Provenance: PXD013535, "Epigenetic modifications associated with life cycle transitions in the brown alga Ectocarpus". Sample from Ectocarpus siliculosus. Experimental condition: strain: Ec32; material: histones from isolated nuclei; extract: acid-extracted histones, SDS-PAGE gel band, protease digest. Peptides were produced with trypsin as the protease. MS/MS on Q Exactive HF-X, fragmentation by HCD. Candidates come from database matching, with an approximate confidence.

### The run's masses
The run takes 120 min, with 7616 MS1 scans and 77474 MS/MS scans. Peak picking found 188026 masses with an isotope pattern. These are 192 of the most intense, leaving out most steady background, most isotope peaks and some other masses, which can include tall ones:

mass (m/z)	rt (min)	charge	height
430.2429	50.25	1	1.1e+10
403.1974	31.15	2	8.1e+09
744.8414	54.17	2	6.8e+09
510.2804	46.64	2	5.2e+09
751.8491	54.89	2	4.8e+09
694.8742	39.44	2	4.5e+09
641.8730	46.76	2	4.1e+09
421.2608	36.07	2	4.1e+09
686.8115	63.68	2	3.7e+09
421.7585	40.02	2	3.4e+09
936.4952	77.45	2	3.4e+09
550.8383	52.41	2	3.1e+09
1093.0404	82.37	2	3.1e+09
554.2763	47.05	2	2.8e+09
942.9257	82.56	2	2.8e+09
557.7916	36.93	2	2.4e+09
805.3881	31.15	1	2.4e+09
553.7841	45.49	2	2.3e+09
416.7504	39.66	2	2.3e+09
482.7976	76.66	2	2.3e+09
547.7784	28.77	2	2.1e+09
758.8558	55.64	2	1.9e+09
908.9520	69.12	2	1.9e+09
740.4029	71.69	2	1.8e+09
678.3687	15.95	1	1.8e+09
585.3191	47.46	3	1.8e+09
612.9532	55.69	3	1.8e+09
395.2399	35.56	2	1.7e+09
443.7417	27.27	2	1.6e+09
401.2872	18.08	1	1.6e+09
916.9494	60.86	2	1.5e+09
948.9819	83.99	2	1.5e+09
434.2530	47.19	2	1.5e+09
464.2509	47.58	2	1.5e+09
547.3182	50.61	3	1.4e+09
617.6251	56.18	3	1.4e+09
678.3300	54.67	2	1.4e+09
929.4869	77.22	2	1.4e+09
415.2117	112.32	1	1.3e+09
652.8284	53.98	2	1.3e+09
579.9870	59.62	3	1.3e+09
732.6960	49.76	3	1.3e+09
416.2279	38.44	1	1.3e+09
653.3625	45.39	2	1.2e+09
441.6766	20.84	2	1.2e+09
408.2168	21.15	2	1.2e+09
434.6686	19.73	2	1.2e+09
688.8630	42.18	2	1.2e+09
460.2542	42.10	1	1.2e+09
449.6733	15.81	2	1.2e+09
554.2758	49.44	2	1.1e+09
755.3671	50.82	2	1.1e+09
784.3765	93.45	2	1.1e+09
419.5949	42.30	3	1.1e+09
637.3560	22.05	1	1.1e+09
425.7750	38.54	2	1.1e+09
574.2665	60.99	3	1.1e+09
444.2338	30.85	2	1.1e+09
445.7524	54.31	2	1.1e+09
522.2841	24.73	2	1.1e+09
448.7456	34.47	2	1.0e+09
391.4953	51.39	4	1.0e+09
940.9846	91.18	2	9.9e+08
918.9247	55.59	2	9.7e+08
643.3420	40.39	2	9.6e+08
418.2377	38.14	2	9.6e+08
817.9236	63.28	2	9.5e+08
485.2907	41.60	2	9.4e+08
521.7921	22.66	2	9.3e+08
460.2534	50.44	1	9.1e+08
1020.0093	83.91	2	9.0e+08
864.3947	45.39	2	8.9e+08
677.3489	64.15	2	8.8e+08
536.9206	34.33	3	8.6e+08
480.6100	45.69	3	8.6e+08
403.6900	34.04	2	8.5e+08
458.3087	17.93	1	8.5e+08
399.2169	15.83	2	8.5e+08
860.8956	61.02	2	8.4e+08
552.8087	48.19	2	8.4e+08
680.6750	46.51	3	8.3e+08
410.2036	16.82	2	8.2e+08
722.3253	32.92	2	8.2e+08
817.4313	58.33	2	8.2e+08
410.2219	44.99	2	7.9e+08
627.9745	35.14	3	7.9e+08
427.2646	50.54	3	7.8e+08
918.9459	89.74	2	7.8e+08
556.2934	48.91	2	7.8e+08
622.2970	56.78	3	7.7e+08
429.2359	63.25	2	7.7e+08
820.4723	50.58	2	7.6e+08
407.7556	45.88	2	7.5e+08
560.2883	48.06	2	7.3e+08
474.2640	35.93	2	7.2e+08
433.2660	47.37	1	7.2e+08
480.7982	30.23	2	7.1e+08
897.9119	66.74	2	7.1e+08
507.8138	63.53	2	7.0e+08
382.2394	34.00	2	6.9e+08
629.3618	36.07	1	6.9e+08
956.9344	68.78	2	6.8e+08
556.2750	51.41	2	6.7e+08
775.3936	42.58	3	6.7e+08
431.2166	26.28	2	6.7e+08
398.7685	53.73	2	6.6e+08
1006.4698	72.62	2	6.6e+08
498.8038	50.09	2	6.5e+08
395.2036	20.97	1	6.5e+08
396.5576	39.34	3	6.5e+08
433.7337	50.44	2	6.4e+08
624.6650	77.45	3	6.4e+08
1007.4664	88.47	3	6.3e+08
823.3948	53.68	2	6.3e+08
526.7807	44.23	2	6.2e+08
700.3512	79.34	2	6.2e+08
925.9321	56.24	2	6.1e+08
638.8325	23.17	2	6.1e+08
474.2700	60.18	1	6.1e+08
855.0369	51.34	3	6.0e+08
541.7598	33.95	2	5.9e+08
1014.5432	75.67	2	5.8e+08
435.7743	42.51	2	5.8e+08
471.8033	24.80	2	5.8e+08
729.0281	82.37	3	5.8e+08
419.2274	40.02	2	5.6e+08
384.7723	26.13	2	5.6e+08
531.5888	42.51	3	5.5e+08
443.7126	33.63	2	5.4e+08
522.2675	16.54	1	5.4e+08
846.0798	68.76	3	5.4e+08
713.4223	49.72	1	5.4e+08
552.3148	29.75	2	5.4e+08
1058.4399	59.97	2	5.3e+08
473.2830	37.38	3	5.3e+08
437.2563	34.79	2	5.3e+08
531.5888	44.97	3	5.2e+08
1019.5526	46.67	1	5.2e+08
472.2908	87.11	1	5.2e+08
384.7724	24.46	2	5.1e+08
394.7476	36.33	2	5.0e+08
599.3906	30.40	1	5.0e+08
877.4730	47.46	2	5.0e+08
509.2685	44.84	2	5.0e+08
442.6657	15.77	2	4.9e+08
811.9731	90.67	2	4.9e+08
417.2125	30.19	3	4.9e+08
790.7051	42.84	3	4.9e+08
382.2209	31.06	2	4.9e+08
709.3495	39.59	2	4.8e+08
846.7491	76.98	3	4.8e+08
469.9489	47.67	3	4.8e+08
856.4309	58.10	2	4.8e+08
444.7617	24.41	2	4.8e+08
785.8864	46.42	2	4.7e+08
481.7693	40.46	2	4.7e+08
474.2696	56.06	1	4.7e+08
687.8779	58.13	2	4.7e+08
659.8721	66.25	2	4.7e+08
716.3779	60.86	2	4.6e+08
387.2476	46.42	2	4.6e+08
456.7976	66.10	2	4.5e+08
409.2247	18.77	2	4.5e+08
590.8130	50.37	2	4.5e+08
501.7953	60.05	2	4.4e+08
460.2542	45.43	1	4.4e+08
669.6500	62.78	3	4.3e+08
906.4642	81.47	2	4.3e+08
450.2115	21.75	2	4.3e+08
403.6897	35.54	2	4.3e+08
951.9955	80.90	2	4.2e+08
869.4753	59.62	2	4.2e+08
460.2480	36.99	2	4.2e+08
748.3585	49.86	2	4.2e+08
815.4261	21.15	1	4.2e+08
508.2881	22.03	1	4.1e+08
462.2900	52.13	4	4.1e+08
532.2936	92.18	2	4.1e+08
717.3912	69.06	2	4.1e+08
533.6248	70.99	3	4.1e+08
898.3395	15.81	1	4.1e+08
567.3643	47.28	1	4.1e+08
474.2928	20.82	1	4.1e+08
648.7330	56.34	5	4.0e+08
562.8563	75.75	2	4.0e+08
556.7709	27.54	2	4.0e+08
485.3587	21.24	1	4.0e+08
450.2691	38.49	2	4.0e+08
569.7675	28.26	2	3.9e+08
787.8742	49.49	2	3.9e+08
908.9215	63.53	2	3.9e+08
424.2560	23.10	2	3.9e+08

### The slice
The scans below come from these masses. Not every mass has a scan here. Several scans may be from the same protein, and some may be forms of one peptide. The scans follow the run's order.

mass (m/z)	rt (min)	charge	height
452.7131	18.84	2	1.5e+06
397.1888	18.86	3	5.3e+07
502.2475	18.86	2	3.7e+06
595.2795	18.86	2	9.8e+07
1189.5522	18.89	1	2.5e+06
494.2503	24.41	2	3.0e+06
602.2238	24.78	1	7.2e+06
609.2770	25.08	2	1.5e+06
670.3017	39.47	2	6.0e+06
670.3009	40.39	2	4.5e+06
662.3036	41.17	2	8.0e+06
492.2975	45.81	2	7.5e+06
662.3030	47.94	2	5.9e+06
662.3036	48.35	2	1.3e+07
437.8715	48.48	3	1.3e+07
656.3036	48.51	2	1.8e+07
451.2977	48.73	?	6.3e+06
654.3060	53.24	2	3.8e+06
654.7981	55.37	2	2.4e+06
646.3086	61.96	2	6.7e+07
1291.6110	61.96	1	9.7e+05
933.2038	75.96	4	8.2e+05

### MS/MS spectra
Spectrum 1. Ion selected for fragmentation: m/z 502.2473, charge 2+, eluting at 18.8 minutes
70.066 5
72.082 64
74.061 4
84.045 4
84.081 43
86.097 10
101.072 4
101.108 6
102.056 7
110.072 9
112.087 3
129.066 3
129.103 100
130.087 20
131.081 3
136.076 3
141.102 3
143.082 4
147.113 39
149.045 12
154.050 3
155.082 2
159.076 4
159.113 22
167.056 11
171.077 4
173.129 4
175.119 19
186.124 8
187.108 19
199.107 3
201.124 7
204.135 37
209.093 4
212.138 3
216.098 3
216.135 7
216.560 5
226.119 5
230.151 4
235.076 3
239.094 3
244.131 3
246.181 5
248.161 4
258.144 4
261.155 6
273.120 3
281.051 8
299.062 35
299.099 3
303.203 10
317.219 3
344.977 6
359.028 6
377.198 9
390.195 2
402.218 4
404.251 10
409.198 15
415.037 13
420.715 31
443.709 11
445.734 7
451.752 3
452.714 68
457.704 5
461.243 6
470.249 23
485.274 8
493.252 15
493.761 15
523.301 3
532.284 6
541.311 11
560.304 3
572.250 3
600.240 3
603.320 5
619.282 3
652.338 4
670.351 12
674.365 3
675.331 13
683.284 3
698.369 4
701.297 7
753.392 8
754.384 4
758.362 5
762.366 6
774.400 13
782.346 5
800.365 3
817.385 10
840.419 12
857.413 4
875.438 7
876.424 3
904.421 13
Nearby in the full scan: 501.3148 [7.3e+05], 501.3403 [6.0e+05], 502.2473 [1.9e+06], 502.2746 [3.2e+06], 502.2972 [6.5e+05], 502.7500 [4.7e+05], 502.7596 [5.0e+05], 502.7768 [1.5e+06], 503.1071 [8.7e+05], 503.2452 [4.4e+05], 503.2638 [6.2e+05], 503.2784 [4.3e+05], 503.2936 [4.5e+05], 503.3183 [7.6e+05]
Annotated peaks: 147.113 is y1 +K; 204.135 is y2 +G; 303.203 is y3 +V; 404.251 is y4 +T; 541.311 is y5 +H; 670.351 is y6 +E; 817.385 is y7 +M[Oxidation]; 409.198 is y7^2; 904.421 is y8 +S; 452.714 is y8^2; 187.108 is b2 +VS; 600.240 is b5 +M[Oxidation]EH; 701.297 is b6 +T; 800.365 is b7 +V; 129.103 is y1-H2O; 130.087 is y1-NH3; 186.124 is y2-H2O; 523.301 is y5-H2O; 652.338 is y6-H2O; 753.392 is y7-CH4SO; 377.198 is y7-CH4SO^2; 840.419 is y8-CH4SO; 420.715 is y8-CH4SO^2; 443.709 is y8-H2O^2; 683.284 is b6-H2O; 782.346 is b7-H2O; 159.113 is a2; 572.250 is a5; 470.249 is parent-CH4SO^2; 258.144 is internal-TVG; 72.082 is imm(V); 74.061 is imm(T); 84.045 is imm(E-H2O); 84.081 is imm(K-NH3); 101.108 is imm(K); 102.056 is imm(E); 110.072 is imm(H)
Best match: VSM[Oxidation]EHTVGK
Match probability: 0.99
Source protein: Voltage dependent anion channel (VDAC, D8LG27)

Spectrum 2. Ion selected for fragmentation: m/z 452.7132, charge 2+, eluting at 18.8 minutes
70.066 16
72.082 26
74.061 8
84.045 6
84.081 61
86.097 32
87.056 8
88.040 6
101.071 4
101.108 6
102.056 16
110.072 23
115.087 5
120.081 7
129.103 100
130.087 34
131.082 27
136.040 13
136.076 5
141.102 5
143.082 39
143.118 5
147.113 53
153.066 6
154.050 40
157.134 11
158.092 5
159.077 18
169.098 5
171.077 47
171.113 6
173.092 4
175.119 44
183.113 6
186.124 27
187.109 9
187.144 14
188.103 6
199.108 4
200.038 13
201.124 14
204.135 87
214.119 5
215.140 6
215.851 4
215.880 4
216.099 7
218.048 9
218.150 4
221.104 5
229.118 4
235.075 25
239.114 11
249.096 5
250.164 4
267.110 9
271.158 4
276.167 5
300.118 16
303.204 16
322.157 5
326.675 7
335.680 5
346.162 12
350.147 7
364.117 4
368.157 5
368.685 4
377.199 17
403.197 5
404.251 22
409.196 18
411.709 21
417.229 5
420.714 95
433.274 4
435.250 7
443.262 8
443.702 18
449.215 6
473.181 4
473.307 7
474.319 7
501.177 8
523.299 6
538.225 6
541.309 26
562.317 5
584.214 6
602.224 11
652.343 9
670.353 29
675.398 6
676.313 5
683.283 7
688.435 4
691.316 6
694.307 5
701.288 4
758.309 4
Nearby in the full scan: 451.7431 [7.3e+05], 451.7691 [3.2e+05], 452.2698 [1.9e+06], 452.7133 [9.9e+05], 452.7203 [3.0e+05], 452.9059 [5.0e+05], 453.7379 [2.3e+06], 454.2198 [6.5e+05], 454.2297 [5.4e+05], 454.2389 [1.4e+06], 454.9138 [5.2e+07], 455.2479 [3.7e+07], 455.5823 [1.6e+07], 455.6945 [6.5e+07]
Relative to scan 1, this peptide measures about 99.07 Da lighter. The two peak together, so the shorter may have broken off the longer in the ion source. The peaks in common include scan 1's y1, y2, y3, y4, y5, y6 and y7^2. Moved by the same mass: scan 1's b5 to 501.177 (b4 here), b6 to 602.224 (b5 here), b7 to 701.288 (b6 here).
Annotated peaks: 147.113 is y1 +K; 204.135 is y2 +G; 303.204 is y3 +V; 404.251 is y4 +T; 541.309 is y5 +H; 271.158 is y5^2; 670.353 is y6 +E; 335.680 is y6^2; 409.196 is y7^2 +M[Oxidation]; 235.075 is b2 +SM[Oxidation]; 364.117 is b3 +E; 501.177 is b4 +H; 602.224 is b5 +T; 701.288 is b6 +V; 758.309 is b7 +G; 129.103 is y1-H2O; 130.087 is y1-NH3; 186.124 is y2-H2O; 187.109 is y2-NH3; 523.299 is y5-H2O; 652.343 is y6-H2O; 326.675 is y6-H2O^2; 377.199 is y7-CH4SO^2; 171.077 is b2-CH4SO; 300.118 is b3-CH4SO; 538.225 is b5-CH4SO; 584.214 is b5-H2O; 683.283 is b6-H2O; 473.181 is a4; 420.714 is parent-CH4SO^2; 350.147 is internal-EHT-H2O; 368.157 is internal-EHT; 72.082 is imm(V); 74.061 is imm(T); 84.045 is imm(E-H2O); 84.081 is imm(K-NH3); 101.108 is imm(K); 102.056 is imm(E); 110.072 is imm(H)
Best match: SM[Oxidation]EHTVGK
Match probability: 0.99
Source protein: Voltage dependent anion channel (VDAC, D8LG27)

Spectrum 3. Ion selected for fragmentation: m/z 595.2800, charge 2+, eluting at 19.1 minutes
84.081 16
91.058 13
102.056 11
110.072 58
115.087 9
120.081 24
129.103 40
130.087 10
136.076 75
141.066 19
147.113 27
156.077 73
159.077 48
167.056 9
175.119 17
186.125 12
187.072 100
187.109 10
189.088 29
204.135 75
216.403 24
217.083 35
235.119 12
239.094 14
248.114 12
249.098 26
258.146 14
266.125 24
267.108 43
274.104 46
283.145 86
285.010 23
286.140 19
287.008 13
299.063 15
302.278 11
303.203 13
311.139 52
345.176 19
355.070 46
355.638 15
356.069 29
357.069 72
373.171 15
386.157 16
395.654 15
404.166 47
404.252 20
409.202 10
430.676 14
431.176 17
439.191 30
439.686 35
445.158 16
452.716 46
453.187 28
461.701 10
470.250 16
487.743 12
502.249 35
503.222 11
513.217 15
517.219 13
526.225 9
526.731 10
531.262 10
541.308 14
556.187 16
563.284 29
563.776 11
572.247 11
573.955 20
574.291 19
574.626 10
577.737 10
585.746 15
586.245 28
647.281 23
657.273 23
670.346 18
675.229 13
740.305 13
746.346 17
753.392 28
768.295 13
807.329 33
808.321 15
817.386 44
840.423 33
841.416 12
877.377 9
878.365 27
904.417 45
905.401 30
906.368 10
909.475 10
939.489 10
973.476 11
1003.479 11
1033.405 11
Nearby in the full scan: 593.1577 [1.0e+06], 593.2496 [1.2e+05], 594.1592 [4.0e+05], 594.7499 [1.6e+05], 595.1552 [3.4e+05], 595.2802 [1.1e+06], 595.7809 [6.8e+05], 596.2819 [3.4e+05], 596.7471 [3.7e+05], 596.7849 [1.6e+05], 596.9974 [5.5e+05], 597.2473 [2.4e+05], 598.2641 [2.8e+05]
Against scan 1, the neutral mass is about 186.07 Da heavier. The two peak together, so the shorter may have broken off the longer in the ion source. The peaks in common include that scan's y3, y4, y5, y6, y7, y7^2, y8 and y8^2. Shifted by that mass: scan 1's b2 to 373.171 (b4 here).
Annotated peaks: 147.113 is y1 +K; 204.135 is y2 +G; 303.203 is y3 +V; 404.252 is y4 +T; 541.308 is y5 +H; 670.346 is y6 +E; 817.386 is y7 +M[Oxidation]; 409.202 is y7^2; 904.417 is y8 +S; 452.716 is y8^2; 1003.479 is y9 +V; 502.249 is y9^2; 187.072 is b2 +GE; 286.140 is b3 +V; 373.171 is b4 +S; 129.103 is y1-H2O; 130.087 is y1-NH3; 186.125 is y2-H2O; 187.109 is y2-NH3; 753.392 is y7-CH4SO; 840.423 is y8-CH4SO; 939.489 is y9-CH4SO; 470.250 is y9-CH4SO^2; 768.295 is b7-H2O; 513.217 is b10-H2O^2; 159.077 is a2; 258.146 is a3; 345.176 is a4; 563.284 is parent-CH4SO^2; 84.081 is imm(K-NH3); 102.056 is imm(E); 110.072 is imm(H)
Best match: GEVSM[Oxidation]EHTVGK
Match probability: 0.99
Source protein: Voltage dependent anion channel (VDAC, D8LG27)

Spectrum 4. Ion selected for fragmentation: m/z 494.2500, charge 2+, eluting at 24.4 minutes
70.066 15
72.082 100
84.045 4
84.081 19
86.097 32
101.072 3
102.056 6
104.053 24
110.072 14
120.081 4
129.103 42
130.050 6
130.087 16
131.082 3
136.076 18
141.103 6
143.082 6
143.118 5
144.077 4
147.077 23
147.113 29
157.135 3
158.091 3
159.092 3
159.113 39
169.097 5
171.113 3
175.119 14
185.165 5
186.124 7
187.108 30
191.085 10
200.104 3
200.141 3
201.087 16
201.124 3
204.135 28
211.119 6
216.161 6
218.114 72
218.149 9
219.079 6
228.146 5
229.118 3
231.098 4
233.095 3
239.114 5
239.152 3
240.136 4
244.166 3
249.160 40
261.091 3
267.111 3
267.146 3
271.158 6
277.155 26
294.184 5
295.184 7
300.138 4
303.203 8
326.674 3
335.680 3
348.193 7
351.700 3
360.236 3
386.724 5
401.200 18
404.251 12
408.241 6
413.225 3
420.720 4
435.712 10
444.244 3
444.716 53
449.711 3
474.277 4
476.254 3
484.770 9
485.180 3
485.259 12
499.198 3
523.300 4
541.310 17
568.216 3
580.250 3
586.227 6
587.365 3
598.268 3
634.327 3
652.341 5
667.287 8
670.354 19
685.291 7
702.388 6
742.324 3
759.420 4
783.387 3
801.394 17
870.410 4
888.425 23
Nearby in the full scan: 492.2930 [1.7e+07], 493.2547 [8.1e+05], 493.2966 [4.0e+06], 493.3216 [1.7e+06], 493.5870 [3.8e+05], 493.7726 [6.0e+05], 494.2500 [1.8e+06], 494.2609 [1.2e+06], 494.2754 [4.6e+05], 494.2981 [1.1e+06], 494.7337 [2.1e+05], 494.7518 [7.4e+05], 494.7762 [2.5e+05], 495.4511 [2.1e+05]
Against scan 1, the neutral mass is about 15.99 Da lighter. Shared peaks include scan 1's b2, y1, y2, y3, y4, y5 and y6. Shifted by that mass, divided by the ion's charge: scan 1's y7 to 801.394, y7^2 to 401.200, y8 to 888.425, y8^2 to 444.716.
Annotated peaks: 147.113 is y1 +K; 204.135 is y2 +G; 303.203 is y3 +V; 404.251 is y4 +T; 541.310 is y5 +H; 271.158 is y5^2; 670.354 is y6 +E; 335.680 is y6^2; 801.394 is y7 +M; 401.200 is y7^2; 888.425 is y8 +S; 444.716 is y8^2; 187.108 is b2 +VS; 129.103 is y1-H2O; 130.087 is y1-NH3; 186.124 is y2-H2O; 523.300 is y5-H2O; 652.341 is y6-H2O; 326.674 is y6-H2O^2; 783.387 is y7-H2O; 870.410 is y8-H2O; 435.712 is y8-H2O^2; 169.097 is b2-H2O; 300.138 is b3-H2O; 667.287 is b6-H2O; 159.113 is a2; 191.085 is internal-SM-CO; 201.124 is internal-TV; 211.119 is internal-HT-CO; 219.079 is internal-SM; 233.095 is internal-ME-CO; 239.114 is internal-HT; 261.091 is internal-ME; 267.111 is internal-EH; 485.180 is internal-SMEH; 499.198 is internal-MEHT; 72.082 is imm(V); 84.045 is imm(E-H2O); 84.081 is imm(K-NH3); 102.056 is imm(E); 104.053 is imm(M); 110.072 is imm(H)
Best match: VSMEHTVGK
Match probability: 0.99
Source protein: Voltage dependent anion channel (VDAC, D8LG27)

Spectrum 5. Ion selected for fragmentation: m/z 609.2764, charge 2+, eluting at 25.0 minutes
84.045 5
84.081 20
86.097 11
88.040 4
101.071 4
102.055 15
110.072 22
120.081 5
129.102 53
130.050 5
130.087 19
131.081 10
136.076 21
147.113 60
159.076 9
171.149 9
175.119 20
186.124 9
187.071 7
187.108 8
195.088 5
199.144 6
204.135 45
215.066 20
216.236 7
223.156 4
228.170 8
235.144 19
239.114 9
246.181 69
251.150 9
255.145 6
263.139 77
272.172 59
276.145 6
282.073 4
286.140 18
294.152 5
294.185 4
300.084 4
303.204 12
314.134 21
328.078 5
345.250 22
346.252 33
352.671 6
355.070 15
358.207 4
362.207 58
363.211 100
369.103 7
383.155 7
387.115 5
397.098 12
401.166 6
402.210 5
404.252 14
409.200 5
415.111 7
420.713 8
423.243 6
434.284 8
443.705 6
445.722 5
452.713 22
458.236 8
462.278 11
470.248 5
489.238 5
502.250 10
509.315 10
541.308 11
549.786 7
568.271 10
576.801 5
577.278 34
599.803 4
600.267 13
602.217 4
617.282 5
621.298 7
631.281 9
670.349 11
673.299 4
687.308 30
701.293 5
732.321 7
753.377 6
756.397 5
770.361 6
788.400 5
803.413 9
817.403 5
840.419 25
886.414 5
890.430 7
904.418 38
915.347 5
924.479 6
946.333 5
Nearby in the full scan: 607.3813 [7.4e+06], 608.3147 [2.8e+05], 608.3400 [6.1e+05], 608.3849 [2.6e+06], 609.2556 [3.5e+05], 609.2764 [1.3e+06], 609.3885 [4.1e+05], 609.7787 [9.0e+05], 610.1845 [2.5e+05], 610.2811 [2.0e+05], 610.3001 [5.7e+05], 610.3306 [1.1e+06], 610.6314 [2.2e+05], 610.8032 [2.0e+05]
Against scan 3, this peptide measures about 27.99 Da heavier. Recurring here: scan 3's y4, y5, y6, y7, y7^2, y8, y8^2 and y9^2. Shifted by that mass: scan 3's b2 to 215.066, b3 to 314.134, b4 to 401.166.
Annotated peaks: 147.113 is y1 +K; 204.135 is y2 +G; 303.204 is y3 +V; 404.252 is y4 +T; 541.308 is y5 +H; 670.349 is y6 +E; 817.403 is y7 +M[Oxidation]; 409.200 is y7^2; 904.418 is y8 +S; 452.713 is y8^2; 502.250 is y9^2 +V; 215.066 is b2 +[Formyl]-GE; 314.134 is b3 +V; 401.166 is b4 +S; 915.347 is b8; 129.102 is y1-H2O; 130.087 is y1-NH3; 186.124 is y2-H2O; 187.108 is y2-NH3; 840.419 is y8-CH4SO; 886.414 is y8-H2O; 420.713 is y8-CH4SO^2; 443.705 is y8-H2O^2; 470.248 is y9-CH4SO^2; 383.155 is b4-H2O; 187.071 is a2; 286.140 is a3; 577.278 is parent-CH4SO^2; 600.267 is parent-H2O^2; 84.045 is imm(E-H2O); 84.081 is imm(K-NH3); 102.055 is imm(E); 110.072 is imm(H)
Best match: [Formyl]-GEVSM[Oxidation]EHTVGK
Match probability: 0.90
Source protein: Voltage dependent anion channel (VDAC, D8LG27)

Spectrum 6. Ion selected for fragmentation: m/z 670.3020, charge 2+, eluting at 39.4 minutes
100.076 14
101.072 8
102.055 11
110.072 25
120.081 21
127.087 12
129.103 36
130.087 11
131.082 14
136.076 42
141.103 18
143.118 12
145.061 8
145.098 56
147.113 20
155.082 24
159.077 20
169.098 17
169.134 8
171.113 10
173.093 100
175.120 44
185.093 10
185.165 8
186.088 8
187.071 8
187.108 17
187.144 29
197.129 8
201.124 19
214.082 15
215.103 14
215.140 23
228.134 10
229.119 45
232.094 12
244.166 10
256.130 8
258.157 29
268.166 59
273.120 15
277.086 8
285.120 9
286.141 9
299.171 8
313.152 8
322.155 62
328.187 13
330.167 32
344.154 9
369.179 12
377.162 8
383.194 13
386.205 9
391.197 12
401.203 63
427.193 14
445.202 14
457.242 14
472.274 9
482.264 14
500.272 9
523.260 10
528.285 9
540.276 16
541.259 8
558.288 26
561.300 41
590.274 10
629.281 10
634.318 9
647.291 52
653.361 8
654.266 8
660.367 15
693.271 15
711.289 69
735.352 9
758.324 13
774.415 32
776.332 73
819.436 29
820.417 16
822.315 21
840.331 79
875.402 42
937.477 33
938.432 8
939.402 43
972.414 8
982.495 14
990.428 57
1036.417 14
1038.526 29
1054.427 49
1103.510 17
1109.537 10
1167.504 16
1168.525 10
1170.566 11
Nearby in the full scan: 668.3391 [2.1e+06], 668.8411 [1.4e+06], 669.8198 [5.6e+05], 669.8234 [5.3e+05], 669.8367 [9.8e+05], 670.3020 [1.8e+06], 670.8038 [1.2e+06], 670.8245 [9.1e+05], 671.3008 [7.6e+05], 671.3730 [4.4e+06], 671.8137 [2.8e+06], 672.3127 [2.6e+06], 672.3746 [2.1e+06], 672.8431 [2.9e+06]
Annotated peaks: 175.120 is y1 +R; 322.155 is y2 +M[Oxidation]; 654.266 is y4 +NW[Dioxidation]; 711.289 is y5 +G; 840.331 is y6 +E; 939.402 is y7 +V; 1054.427 is y8 +D; 1167.504 is y9 +L; 173.093 is b2 +AT; 401.203 is b4 +LD; 500.272 is b5 +V; 258.157 is y2-CH4SO; 647.291 is y5-CH4SO; 776.332 is y6-CH4SO; 822.315 is y6-H2O; 875.402 is y7-CH4SO; 990.428 is y8-CH4SO; 1036.417 is y8-H2O; 1103.510 is y9-CH4SO; 155.082 is b2-H2O; 268.166 is b3-H2O; 383.194 is b4-H2O; 482.264 is b5-H2O; 145.098 is a2; 472.274 is a5; 286.141 is internal-VEG; 328.187 is internal-LDV; 330.167 is internal-TLD; 102.055 is imm(E)
Best match: ATLDVEGNW[Dioxidation]M[Oxidation]R
Match probability: 0.90
Source protein: Voltage dependent anion channel (VDAC, D8LG27)

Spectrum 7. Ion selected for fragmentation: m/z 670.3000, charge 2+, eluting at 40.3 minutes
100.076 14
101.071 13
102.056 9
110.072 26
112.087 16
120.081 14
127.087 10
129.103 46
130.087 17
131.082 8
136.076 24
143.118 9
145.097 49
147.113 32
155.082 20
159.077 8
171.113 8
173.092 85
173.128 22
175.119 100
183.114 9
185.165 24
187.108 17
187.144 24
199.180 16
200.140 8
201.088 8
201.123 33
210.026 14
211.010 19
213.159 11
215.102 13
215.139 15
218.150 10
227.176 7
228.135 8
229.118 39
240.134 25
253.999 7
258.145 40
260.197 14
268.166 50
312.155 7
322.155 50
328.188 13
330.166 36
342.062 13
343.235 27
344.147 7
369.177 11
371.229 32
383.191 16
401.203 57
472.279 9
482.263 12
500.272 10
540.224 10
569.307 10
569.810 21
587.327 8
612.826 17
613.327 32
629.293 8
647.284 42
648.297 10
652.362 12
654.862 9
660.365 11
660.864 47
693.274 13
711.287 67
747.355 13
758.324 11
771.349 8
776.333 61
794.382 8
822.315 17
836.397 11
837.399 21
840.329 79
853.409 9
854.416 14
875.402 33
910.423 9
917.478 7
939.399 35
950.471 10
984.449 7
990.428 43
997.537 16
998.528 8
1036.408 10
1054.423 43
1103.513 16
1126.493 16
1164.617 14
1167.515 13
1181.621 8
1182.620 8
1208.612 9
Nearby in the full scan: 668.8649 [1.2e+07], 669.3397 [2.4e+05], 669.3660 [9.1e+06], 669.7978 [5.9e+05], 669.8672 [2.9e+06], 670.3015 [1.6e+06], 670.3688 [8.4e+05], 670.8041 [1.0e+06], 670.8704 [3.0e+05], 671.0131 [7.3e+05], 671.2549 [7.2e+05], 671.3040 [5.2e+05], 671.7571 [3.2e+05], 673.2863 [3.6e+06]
The same precursor as scan 6. The peaks in common include scan 6's b5, y1, y2, y5, y6, y7, y8 and y9.
Annotated peaks: 175.119 is y1 +R; 322.155 is y2 +M[Oxidation]; 540.224 is y3 +W[Dioxidation]; 711.287 is y5 +GN; 840.329 is y6 +E; 939.399 is y7 +V; 1054.423 is y8 +D; 1167.515 is y9 +L; 173.092 is b2 +AT; 401.203 is b4 +LD; 500.272 is b5 +V; 776.333 is y6-CH4SO; 822.315 is y6-H2O; 875.402 is y7-CH4SO; 990.428 is y8-CH4SO; 1036.408 is y8-H2O; 1103.513 is y9-CH4SO; 155.082 is b2-H2O; 268.166 is b3-H2O; 383.191 is b4-H2O; 482.263 is b5-H2O; 145.097 is a2; 472.279 is a5; 312.155 is internal-TLD-H2O; 328.188 is internal-LDV; 330.166 is internal-TLD; 344.147 is internal-DVE; 102.056 is imm(E); 112.087 is imm(R-NH3)
Best match: ATLDVEGNW[Dioxidation]M[Oxidation]R
Match probability: 0.90
Source protein: Voltage dependent anion channel (VDAC, D8LG27)

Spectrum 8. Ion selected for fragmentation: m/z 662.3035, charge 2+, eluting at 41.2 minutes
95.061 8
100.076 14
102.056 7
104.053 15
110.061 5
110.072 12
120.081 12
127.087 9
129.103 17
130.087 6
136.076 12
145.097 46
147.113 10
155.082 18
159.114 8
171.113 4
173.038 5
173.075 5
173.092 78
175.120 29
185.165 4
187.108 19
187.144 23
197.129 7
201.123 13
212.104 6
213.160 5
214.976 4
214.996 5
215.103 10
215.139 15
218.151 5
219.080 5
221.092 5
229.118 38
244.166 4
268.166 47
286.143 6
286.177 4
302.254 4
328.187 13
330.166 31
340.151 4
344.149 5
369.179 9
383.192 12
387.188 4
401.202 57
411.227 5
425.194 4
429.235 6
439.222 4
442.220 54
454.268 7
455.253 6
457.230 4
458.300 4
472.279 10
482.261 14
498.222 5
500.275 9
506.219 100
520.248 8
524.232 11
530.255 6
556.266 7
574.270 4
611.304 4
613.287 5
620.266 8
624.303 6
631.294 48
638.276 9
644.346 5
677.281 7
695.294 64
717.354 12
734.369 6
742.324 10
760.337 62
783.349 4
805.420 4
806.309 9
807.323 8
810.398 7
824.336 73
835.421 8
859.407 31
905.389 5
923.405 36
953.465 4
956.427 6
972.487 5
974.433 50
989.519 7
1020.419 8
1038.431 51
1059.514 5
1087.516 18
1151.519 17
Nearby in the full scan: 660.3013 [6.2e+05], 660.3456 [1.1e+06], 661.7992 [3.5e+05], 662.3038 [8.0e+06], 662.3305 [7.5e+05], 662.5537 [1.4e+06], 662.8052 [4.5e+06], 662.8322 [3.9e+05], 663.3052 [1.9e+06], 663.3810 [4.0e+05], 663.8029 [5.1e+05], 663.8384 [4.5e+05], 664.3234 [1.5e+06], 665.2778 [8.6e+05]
Against scan 7, this peptide measures about 15.99 Da lighter. Shared peaks include that scan's b2, b4, b5 and y1. Shifted by that mass: that scan's y3 to 524.232, y5 to 695.294, y6 to 824.336, y7 to 923.405, y8 to 1038.431.
Annotated peaks: 175.120 is y1 +R; 524.232 is y3 +W[Oxidation]M[Oxidation]; 638.276 is y4 +N; 695.294 is y5 +G; 824.336 is y6 +E; 923.405 is y7 +V; 1038.431 is y8 +D; 1151.519 is y9 +L; 173.092 is b2 +AT; 286.177 is b3 +L; 401.202 is b4 +D; 500.275 is b5 +V; 506.219 is y3-H2O; 620.266 is y4-H2O; 631.294 is y5-CH4SO; 760.337 is y6-CH4SO; 859.407 is y7-CH4SO; 905.389 is y7-H2O; 974.433 is y8-CH4SO; 1020.419 is y8-H2O; 1087.516 is y9-CH4SO; 155.082 is b2-H2O; 268.166 is b3-H2O; 383.192 is b4-H2O; 482.261 is b5-H2O; 611.304 is b6-H2O; 783.349 is b8-NH3; 145.097 is a2; 472.279 is a5; 187.108 is internal-DV-CO; 187.144 is internal-TL-CO; 197.129 is internal-TL-H2O; 201.123 is internal-LD-CO; 215.103 is internal-DV; 215.139 is internal-TL; 229.118 is internal-LD; 286.143 is internal-VEG; 328.187 is internal-LDV; 330.166 is internal-TLD; 344.149 is internal-DVE; 429.235 is internal-TLDV; 457.230 is internal-LDVE; 102.056 is imm(E); 104.053 is imm(M)
Best match: ATLDVEGNW[Oxidation]M[Oxidation]R
Match probability: 0.90
Source protein: Voltage dependent anion channel (VDAC, D8LG27)

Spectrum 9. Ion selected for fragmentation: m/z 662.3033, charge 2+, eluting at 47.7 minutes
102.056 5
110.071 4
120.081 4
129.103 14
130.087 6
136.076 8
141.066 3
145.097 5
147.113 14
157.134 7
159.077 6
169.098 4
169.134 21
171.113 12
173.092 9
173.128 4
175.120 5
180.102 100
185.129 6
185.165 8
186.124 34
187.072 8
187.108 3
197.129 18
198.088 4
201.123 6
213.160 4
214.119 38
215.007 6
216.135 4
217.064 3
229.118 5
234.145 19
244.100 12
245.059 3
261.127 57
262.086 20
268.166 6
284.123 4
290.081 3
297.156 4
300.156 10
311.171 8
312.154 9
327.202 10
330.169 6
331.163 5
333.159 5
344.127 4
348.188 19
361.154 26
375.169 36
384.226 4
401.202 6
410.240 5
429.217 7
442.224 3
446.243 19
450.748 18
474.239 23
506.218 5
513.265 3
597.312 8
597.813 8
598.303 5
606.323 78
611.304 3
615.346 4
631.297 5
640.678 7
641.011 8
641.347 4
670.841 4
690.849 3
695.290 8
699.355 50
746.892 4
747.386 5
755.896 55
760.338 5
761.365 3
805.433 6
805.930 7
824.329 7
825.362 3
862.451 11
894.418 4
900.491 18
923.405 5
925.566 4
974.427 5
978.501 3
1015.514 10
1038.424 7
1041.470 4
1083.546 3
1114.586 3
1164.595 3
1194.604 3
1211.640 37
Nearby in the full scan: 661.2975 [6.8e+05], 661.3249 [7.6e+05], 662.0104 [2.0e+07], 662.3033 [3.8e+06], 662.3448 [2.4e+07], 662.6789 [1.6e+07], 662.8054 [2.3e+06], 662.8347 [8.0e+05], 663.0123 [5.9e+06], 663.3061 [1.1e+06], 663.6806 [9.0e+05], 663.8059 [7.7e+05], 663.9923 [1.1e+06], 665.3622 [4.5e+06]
Annotated peaks: 175.120 is y1 +R; 695.290 is y5; 824.329 is y6 +E; 923.405 is y7 +V; 1038.424 is y8 +D; 173.092 is b2 +AT; 401.202 is b4 +LD; 506.218 is y3-H2O; 268.166 is b3-H2O; 611.304 is b6-H2O; 145.097 is a2; 102.056 is imm(E)
Best match: ATLDVEGNWM[Dioxidation]R
Match probability: 0.25
Alternative assignments: ATLDVEGNW[Dioxidation]MR (0.15); other (0.60)
Source protein: Voltage dependent anion channel (VDAC, D8LG27), if the peptide is right

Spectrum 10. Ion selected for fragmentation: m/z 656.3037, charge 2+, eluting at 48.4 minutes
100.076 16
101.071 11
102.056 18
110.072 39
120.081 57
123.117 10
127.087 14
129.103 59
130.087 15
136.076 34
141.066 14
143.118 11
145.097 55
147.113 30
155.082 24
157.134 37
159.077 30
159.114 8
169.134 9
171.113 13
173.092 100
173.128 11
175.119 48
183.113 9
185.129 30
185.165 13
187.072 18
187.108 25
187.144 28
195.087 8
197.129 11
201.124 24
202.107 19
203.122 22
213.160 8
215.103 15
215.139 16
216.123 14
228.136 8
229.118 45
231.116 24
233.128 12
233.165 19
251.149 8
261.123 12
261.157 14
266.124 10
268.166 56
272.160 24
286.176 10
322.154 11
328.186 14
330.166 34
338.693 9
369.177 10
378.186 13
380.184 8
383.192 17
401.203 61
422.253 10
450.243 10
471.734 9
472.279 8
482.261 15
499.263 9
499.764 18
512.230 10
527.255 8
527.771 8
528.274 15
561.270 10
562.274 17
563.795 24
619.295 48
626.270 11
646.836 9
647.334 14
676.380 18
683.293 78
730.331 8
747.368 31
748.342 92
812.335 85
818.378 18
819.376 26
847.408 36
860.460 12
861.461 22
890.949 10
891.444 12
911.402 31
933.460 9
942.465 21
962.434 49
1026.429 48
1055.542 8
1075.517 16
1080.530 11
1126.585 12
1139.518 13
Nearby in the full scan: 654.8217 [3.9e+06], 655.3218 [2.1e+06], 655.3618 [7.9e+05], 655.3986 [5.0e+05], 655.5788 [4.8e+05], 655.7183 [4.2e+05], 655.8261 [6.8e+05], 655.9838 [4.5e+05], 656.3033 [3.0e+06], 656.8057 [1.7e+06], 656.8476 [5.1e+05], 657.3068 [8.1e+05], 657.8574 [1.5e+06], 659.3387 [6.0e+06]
Against scan 8, this peptide measures about 12.00 Da lighter. Shared peaks include scan 8's b2, b3, b4 and y1. Shifted by that mass: that scan's y3 to 512.230, y4 to 626.270, y5 to 683.293, y6 to 812.335, y7 to 911.402.
Annotated peaks: 175.119 is y1 +R; 322.154 is y2 +M[Oxidation]; 512.230 is y3 +W[Trp->Kynurenin]; 626.270 is y4 +N; 683.293 is y5 +G; 812.335 is y6 +E; 911.402 is y7 +V; 1026.429 is y8 +D; 1139.518 is y9 +L; 173.092 is b2 +AT; 286.176 is b3 +L; 401.203 is b4 +D; 562.274 is y4-CH4SO; 619.295 is y5-CH4SO; 748.342 is y6-CH4SO; 847.408 is y7-CH4SO; 962.434 is y8-CH4SO; 1075.517 is y9-CH4SO; 155.082 is b2-H2O; 268.166 is b3-H2O; 383.192 is b4-H2O; 482.261 is b5-H2O; 145.097 is a2; 328.186 is internal-LDV; 330.166 is internal-TLD; 102.056 is imm(E)
Best match: ATLDVEGNW[Trp->Kynurenin]M[Oxidation]R
Match probability: 0.90
Source protein: Voltage dependent anion channel (VDAC, D8LG27)

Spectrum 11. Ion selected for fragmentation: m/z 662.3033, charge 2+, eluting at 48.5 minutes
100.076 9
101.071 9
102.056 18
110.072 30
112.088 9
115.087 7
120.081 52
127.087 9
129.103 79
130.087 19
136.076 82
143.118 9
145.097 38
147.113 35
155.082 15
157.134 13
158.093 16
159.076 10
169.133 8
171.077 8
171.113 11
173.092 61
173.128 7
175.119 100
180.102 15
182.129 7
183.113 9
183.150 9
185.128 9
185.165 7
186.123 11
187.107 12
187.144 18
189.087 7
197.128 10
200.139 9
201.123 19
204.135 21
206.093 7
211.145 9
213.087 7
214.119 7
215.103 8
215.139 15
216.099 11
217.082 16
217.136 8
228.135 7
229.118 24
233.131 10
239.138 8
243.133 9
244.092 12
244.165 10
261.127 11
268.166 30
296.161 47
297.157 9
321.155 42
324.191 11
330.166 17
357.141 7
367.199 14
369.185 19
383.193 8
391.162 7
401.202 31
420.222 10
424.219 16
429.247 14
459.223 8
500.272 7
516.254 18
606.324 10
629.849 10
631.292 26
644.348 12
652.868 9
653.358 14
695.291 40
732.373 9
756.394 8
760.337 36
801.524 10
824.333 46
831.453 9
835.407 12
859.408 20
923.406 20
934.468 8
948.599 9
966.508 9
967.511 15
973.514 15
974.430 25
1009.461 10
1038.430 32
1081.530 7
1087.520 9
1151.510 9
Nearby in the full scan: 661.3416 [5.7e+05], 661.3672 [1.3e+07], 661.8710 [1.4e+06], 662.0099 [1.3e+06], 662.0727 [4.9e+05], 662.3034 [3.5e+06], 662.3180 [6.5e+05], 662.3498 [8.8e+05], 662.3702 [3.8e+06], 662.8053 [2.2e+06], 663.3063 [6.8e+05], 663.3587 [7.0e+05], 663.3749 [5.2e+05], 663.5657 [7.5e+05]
Against scan 7, the neutral mass is about 15.99 Da lighter. Recurring here: scan 7's b2, b4, b5 and y1. Shifted by that mass: scan 7's y5 to 695.291, y6 to 824.333, y7 to 923.406, y8 to 1038.430, y9 to 1151.510.
Annotated peaks: 175.119 is y1 +R; 695.291 is y5; 824.333 is y6 +E; 923.406 is y7 +V; 1038.430 is y8 +D; 1151.510 is y9 +L; 173.092 is b2 +AT; 401.202 is b4 +LD; 500.272 is b5 +V; 158.093 is y1-NH3; 155.082 is b2-H2O; 268.166 is b3-H2O; 383.193 is b4-H2O; 145.097 is a2; 330.166 is internal-TLD; 102.056 is imm(E); 112.088 is imm(R-NH3)
Best match: ATLDVEGNW[Dioxidation]MR
Match probability: 0.55
Alternative assignments: ATLDVEGNWM[Dioxidation]R (0.30); other (0.15)
Source protein: Voltage dependent anion channel (VDAC, D8LG27)

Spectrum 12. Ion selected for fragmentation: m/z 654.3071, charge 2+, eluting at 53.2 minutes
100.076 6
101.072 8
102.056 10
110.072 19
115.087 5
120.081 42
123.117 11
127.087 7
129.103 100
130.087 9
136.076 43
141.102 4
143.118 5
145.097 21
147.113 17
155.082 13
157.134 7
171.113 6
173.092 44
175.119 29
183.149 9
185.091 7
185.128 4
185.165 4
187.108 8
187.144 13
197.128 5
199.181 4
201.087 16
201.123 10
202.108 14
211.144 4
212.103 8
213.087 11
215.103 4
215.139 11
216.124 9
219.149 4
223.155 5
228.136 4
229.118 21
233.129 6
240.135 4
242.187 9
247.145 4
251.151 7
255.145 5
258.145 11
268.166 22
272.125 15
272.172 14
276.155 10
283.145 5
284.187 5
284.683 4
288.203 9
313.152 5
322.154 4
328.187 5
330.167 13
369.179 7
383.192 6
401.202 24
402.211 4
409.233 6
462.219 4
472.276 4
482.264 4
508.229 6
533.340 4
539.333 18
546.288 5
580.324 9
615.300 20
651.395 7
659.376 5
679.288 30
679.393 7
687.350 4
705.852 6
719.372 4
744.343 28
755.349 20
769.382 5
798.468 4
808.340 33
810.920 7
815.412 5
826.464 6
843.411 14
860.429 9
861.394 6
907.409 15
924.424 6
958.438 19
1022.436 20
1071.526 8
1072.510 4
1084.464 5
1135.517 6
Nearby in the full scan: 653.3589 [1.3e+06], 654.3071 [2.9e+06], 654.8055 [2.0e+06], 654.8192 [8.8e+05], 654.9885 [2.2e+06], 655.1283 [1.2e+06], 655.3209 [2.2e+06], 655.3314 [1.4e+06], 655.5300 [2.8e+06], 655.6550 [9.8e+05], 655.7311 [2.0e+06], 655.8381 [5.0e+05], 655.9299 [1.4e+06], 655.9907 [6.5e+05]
Relative to scan 8, the neutral mass is about 15.99 Da lighter. The peaks in common include scan 8's b2, b4 and y1. Shifted by that mass: scan 8's y3 to 508.229, y6 to 808.340, y7 to 907.409, y8 to 1022.436, y9 to 1135.517.
Annotated peaks: 175.119 is y1 +R; 322.154 is y2 +M[Oxidation]; 508.229 is y3 +W; 808.340 is y6 +EGN; 907.409 is y7 +V; 1022.436 is y8 +D; 1135.517 is y9 +L; 173.092 is b2 +AT; 401.202 is b4 +LD; 615.300 is y5-CH4SO; 744.343 is y6-CH4SO; 843.411 is y7-CH4SO; 958.438 is y8-CH4SO; 1071.526 is y9-CH4SO; 155.082 is b2-H2O; 268.166 is b3-H2O; 383.192 is b4-H2O; 482.264 is b5-H2O; 145.097 is a2; 328.187 is internal-LDV; 330.167 is internal-TLD; 102.056 is imm(E)
Best match: ATLDVEGNWM[Oxidation]R
Match probability: 0.99
Source protein: Voltage dependent anion channel (VDAC, D8LG27)

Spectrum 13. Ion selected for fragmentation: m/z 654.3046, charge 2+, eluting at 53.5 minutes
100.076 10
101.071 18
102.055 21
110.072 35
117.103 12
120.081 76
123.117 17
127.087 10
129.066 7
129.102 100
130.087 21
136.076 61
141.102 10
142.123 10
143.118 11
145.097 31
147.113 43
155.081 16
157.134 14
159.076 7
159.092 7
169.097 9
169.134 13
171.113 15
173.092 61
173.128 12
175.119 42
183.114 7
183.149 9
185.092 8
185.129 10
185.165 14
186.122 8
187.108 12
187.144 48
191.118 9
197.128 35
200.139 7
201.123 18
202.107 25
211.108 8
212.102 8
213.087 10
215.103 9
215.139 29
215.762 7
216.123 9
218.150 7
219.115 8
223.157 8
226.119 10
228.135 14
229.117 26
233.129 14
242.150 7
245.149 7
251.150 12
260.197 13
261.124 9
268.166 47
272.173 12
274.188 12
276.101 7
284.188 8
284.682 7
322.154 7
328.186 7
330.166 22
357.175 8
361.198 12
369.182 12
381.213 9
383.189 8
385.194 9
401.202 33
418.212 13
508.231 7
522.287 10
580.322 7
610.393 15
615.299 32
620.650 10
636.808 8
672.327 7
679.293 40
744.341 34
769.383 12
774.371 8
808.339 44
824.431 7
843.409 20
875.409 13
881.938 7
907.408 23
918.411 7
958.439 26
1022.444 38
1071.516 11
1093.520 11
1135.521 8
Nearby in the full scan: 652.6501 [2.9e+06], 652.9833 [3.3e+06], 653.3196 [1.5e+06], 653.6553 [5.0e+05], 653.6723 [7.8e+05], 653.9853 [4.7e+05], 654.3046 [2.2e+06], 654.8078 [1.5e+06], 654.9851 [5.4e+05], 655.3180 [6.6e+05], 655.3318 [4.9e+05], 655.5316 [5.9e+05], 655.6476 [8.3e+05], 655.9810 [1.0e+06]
Same precursor as scan 12 and at about the same time. Shared peaks include that scan's b4, y1, y2, y3, y6, y7, y8 and y9.
Annotated peaks: 175.119 is y1 +R; 322.154 is y2 +M[Oxidation]; 508.231 is y3 +W; 679.293 is y5 +GN; 808.339 is y6 +E; 907.408 is y7 +V; 1022.444 is y8 +D; 1135.521 is y9 +L; 173.092 is b2 +AT; 401.202 is b4 +LD; 615.299 is y5-CH4SO; 744.341 is y6-CH4SO; 843.409 is y7-CH4SO; 958.439 is y8-CH4SO; 1071.516 is y9-CH4SO; 155.081 is b2-H2O; 268.166 is b3-H2O; 383.189 is b4-H2O; 145.097 is a2; 328.186 is internal-LDV; 330.166 is internal-TLD; 102.055 is imm(E); 159.092 is imm(W)
Best match: ATLDVEGNWM[Oxidation]R
Match probability: 0.99
Source protein: Voltage dependent anion channel (VDAC, D8LG27)

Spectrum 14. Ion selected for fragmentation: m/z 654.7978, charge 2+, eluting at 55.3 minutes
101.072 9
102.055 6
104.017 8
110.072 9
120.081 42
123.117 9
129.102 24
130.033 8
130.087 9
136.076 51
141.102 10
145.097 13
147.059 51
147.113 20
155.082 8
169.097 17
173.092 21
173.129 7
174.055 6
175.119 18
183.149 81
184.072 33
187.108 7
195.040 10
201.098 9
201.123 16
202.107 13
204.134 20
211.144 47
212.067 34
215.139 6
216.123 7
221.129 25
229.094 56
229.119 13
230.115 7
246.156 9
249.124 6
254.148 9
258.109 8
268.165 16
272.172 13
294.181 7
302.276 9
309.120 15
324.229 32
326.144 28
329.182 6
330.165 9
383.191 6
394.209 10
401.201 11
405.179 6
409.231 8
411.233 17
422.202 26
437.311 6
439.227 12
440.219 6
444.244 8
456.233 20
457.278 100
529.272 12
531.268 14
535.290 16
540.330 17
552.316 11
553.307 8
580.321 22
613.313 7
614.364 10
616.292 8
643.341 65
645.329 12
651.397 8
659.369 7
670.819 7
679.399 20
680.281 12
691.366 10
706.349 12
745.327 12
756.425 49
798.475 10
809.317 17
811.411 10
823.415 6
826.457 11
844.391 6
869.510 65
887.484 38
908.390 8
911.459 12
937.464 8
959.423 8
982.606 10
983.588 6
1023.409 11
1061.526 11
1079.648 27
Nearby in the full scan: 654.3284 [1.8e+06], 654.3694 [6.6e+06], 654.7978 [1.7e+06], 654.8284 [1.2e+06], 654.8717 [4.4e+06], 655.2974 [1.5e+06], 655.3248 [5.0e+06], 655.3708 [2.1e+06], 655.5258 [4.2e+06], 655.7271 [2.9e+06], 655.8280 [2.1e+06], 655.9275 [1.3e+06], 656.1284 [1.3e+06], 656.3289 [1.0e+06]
Compared with scan 12, this peptide measures about 0.98 Da heavier. Recurring here: that scan's b2, b4 and y1. Moved by the same mass: scan 12's y6 to 809.317, y7 to 908.390, y8 to 1023.409.
Annotated peaks: 175.119 is y1 +R; 680.281 is y5; 809.317 is y6 +E; 908.390 is y7 +V; 1023.409 is y8 +D; 173.092 is b2 +AT; 401.201 is b4 +LD; 745.327 is y6-CH4SO; 844.391 is y7-CH4SO; 959.423 is y8-CH4SO; 155.082 is b2-H2O; 268.165 is b3-H2O; 383.191 is b4-H2O; 145.097 is a2; 102.055 is imm(E)
Best match: ATLDVEGN[Deamidated]WM[Oxidation]R
Match probability: 0.70
Alternative assignments: ATLDVEGN[Deamidated]W[Oxidation]MR (0.10); other (0.20)
Source protein: Voltage dependent anion channel (VDAC, D8LG27), if the peptide is right

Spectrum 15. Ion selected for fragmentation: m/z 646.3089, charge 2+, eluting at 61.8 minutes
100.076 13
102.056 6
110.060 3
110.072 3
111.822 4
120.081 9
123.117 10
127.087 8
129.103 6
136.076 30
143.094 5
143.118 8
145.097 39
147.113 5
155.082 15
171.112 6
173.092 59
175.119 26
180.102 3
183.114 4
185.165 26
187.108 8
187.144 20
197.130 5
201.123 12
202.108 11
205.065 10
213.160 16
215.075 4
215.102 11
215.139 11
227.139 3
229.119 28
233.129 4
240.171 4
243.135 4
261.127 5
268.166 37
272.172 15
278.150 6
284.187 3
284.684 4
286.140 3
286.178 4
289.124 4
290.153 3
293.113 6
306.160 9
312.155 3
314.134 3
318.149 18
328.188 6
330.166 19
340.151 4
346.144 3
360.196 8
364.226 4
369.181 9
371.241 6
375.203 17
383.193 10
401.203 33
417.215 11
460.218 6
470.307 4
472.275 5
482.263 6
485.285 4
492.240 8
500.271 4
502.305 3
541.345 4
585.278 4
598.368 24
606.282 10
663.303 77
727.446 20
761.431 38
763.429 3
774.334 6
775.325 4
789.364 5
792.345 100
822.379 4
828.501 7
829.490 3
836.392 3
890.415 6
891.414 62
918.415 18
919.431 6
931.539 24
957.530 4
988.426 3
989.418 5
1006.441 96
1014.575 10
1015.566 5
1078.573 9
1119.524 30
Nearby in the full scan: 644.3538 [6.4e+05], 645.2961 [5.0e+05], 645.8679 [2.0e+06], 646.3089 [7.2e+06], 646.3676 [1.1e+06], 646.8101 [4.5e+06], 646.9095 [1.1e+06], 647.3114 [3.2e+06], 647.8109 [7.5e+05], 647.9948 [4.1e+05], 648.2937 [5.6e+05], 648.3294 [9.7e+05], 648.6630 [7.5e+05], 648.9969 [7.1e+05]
Against scan 13, the neutral mass is about 15.99 Da lighter. Shared peaks include scan 13's b2, b4 and y1. Moved by the same mass: that scan's y2 to 306.160, y3 to 492.240, y5 to 663.303, y6 to 792.345, y7 to 891.414.
Annotated peaks: 175.119 is y1 +R; 306.160 is y2 +M; 492.240 is y3 +W; 606.282 is y4 +N; 663.303 is y5 +G; 792.345 is y6 +E; 891.414 is y7 +V; 1006.441 is y8 +D; 1119.524 is y9 +L; 173.092 is b2 +AT; 286.178 is b3 +L; 401.203 is b4 +D; 500.271 is b5 +V; 774.334 is y6-H2O; 775.325 is y6-NH3; 988.426 is y8-H2O; 989.418 is y8-NH3; 155.082 is b2-H2O; 268.166 is b3-H2O; 383.193 is b4-H2O; 482.263 is b5-H2O; 145.097 is a2; 472.275 is a5; 187.108 is internal-DV-CO; 187.144 is internal-TL-CO; 197.130 is internal-TL-H2O; 201.123 is internal-LD-CO; 215.102 is internal-DV; 215.139 is internal-TL; 229.119 is internal-LD; 286.140 is internal-VEG; 312.155 is internal-TLD-H2O; 328.188 is internal-LDV; 330.166 is internal-TLD; 102.056 is imm(E)
Best match: ATLDVEGNWMR
Match probability: 0.99
Source protein: Voltage dependent anion channel (VDAC, D8LG27)
Likely also present: VIM[Oxidation]GLYGAVVPR (2+), giving 213.160 is b2; 272.172 is y2; 360.196 is b3; 371.241 is y3; 417.215 is b4; 470.307 is y4; 541.345 is y5; 598.368 is y6; 761.431 is y7; 931.539 is y9; 1078.573 is y10

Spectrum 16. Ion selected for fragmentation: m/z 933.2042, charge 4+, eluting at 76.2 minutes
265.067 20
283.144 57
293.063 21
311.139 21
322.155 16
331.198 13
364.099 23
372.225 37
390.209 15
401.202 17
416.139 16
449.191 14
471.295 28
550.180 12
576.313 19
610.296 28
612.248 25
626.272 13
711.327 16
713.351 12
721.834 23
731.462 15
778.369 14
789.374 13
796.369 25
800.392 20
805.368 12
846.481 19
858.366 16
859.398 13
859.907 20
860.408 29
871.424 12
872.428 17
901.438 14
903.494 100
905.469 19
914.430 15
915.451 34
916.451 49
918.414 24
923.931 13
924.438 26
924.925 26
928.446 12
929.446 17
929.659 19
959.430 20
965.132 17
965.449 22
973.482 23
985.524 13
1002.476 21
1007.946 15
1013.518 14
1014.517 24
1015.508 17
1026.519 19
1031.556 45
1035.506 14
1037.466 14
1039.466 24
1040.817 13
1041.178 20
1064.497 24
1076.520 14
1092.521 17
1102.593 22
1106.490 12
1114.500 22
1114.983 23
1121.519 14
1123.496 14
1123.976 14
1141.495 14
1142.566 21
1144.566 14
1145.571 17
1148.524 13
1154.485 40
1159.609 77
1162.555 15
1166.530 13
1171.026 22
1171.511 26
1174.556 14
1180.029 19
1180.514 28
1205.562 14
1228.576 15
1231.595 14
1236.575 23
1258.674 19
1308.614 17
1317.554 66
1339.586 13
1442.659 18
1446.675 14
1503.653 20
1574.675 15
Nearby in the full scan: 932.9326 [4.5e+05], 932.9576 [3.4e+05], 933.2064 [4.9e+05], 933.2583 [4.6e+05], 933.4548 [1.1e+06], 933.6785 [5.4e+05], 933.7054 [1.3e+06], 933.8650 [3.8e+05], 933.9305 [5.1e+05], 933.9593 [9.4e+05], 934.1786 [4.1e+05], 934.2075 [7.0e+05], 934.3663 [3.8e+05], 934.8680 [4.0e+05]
Annotated peaks: 372.225 is y4; 471.295 is y5 +V; 846.481 is y8 +DFI; 903.494 is y9 +G; 1031.556 is y10 +Q; 1102.593 is y11 +A; 1159.609 is y12 +G; 1258.674 is y13 +V; 915.451 is y27^3; 1015.508 is y29^3 +NW; 401.202 is b4; 800.392 is b8; 1007.946 is b18^2; 1123.496 is b21^2 +GSS; 1180.029 is b22^2 +L; 1236.575 is b23^2 +L; 1442.659 is b28^2; 1014.517 is y10-NH3; 1142.566 is y12-NH3; 1114.983 is b21-NH3^2; 1171.026 is b22-H2O^2; 1171.511 is b22-NH3^2
Best match: ATLDVEGNWMRTSTC[Trioxidation]MAVGSSLLVGAQGDFIVGAPK
Match probability: 0.30
Alternative assignments: other (0.70)
Source protein: Voltage dependent anion channel (VDAC, D8LG27), if the peptide is right

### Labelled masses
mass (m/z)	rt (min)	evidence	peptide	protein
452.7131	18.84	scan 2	SM[Oxidation]EHTVGK	VDAC
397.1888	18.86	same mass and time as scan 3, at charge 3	GEVSM[Oxidation]EHTVGK	VDAC
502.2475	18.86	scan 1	VSM[Oxidation]EHTVGK	VDAC
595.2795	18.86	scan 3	GEVSM[Oxidation]EHTVGK	VDAC
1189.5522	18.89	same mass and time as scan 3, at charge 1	GEVSM[Oxidation]EHTVGK	VDAC
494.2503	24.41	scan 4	VSMEHTVGK	VDAC
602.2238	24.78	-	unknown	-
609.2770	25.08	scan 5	[Formyl]-GEVSM[Oxidation]EHTVGK	VDAC
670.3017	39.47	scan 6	ATLDVEGNW[Dioxidation]M[Oxidation]R	VDAC
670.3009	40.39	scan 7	ATLDVEGNW[Dioxidation]M[Oxidation]R	VDAC
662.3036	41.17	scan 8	ATLDVEGNW[Oxidation]M[Oxidation]R	VDAC
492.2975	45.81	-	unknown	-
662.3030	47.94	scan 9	ATLDVEGNWM[Dioxidation]R (only a guess)	VDAC, if the peptide is right
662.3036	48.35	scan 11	ATLDVEGNW[Dioxidation]MR (site uncertain)	VDAC
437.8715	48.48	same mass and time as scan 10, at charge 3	ATLDVEGNW[Trp->Kynurenin]M[Oxidation]R	VDAC
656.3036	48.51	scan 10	ATLDVEGNW[Trp->Kynurenin]M[Oxidation]R	VDAC
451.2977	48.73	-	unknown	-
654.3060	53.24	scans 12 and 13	ATLDVEGNWM[Oxidation]R	VDAC
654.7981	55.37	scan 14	ATLDVEGN[Deamidated]WM[Oxidation]R (uncertain)	VDAC, if the peptide is right
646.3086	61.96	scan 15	ATLDVEGNWMR	VDAC
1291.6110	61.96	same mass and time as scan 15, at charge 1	ATLDVEGNWMR	VDAC
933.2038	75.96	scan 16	ATLDVEGNWMRTSTC[Trioxidation]MAVGSSLLVGAQGDFIVGAPK (only a guess)	VDAC, if the peptide is right

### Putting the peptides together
- Scans 1, 2, 3, 4, 5, 6, 7, 8, 10, 11, 12, 13 and 15: 4 peptides of Voltage dependent anion channel (VDAC, D8LG27). These scans cover residues 150-160 and 165-175 of its 320 residues. Scans 9, 14 and 16 may belong here too.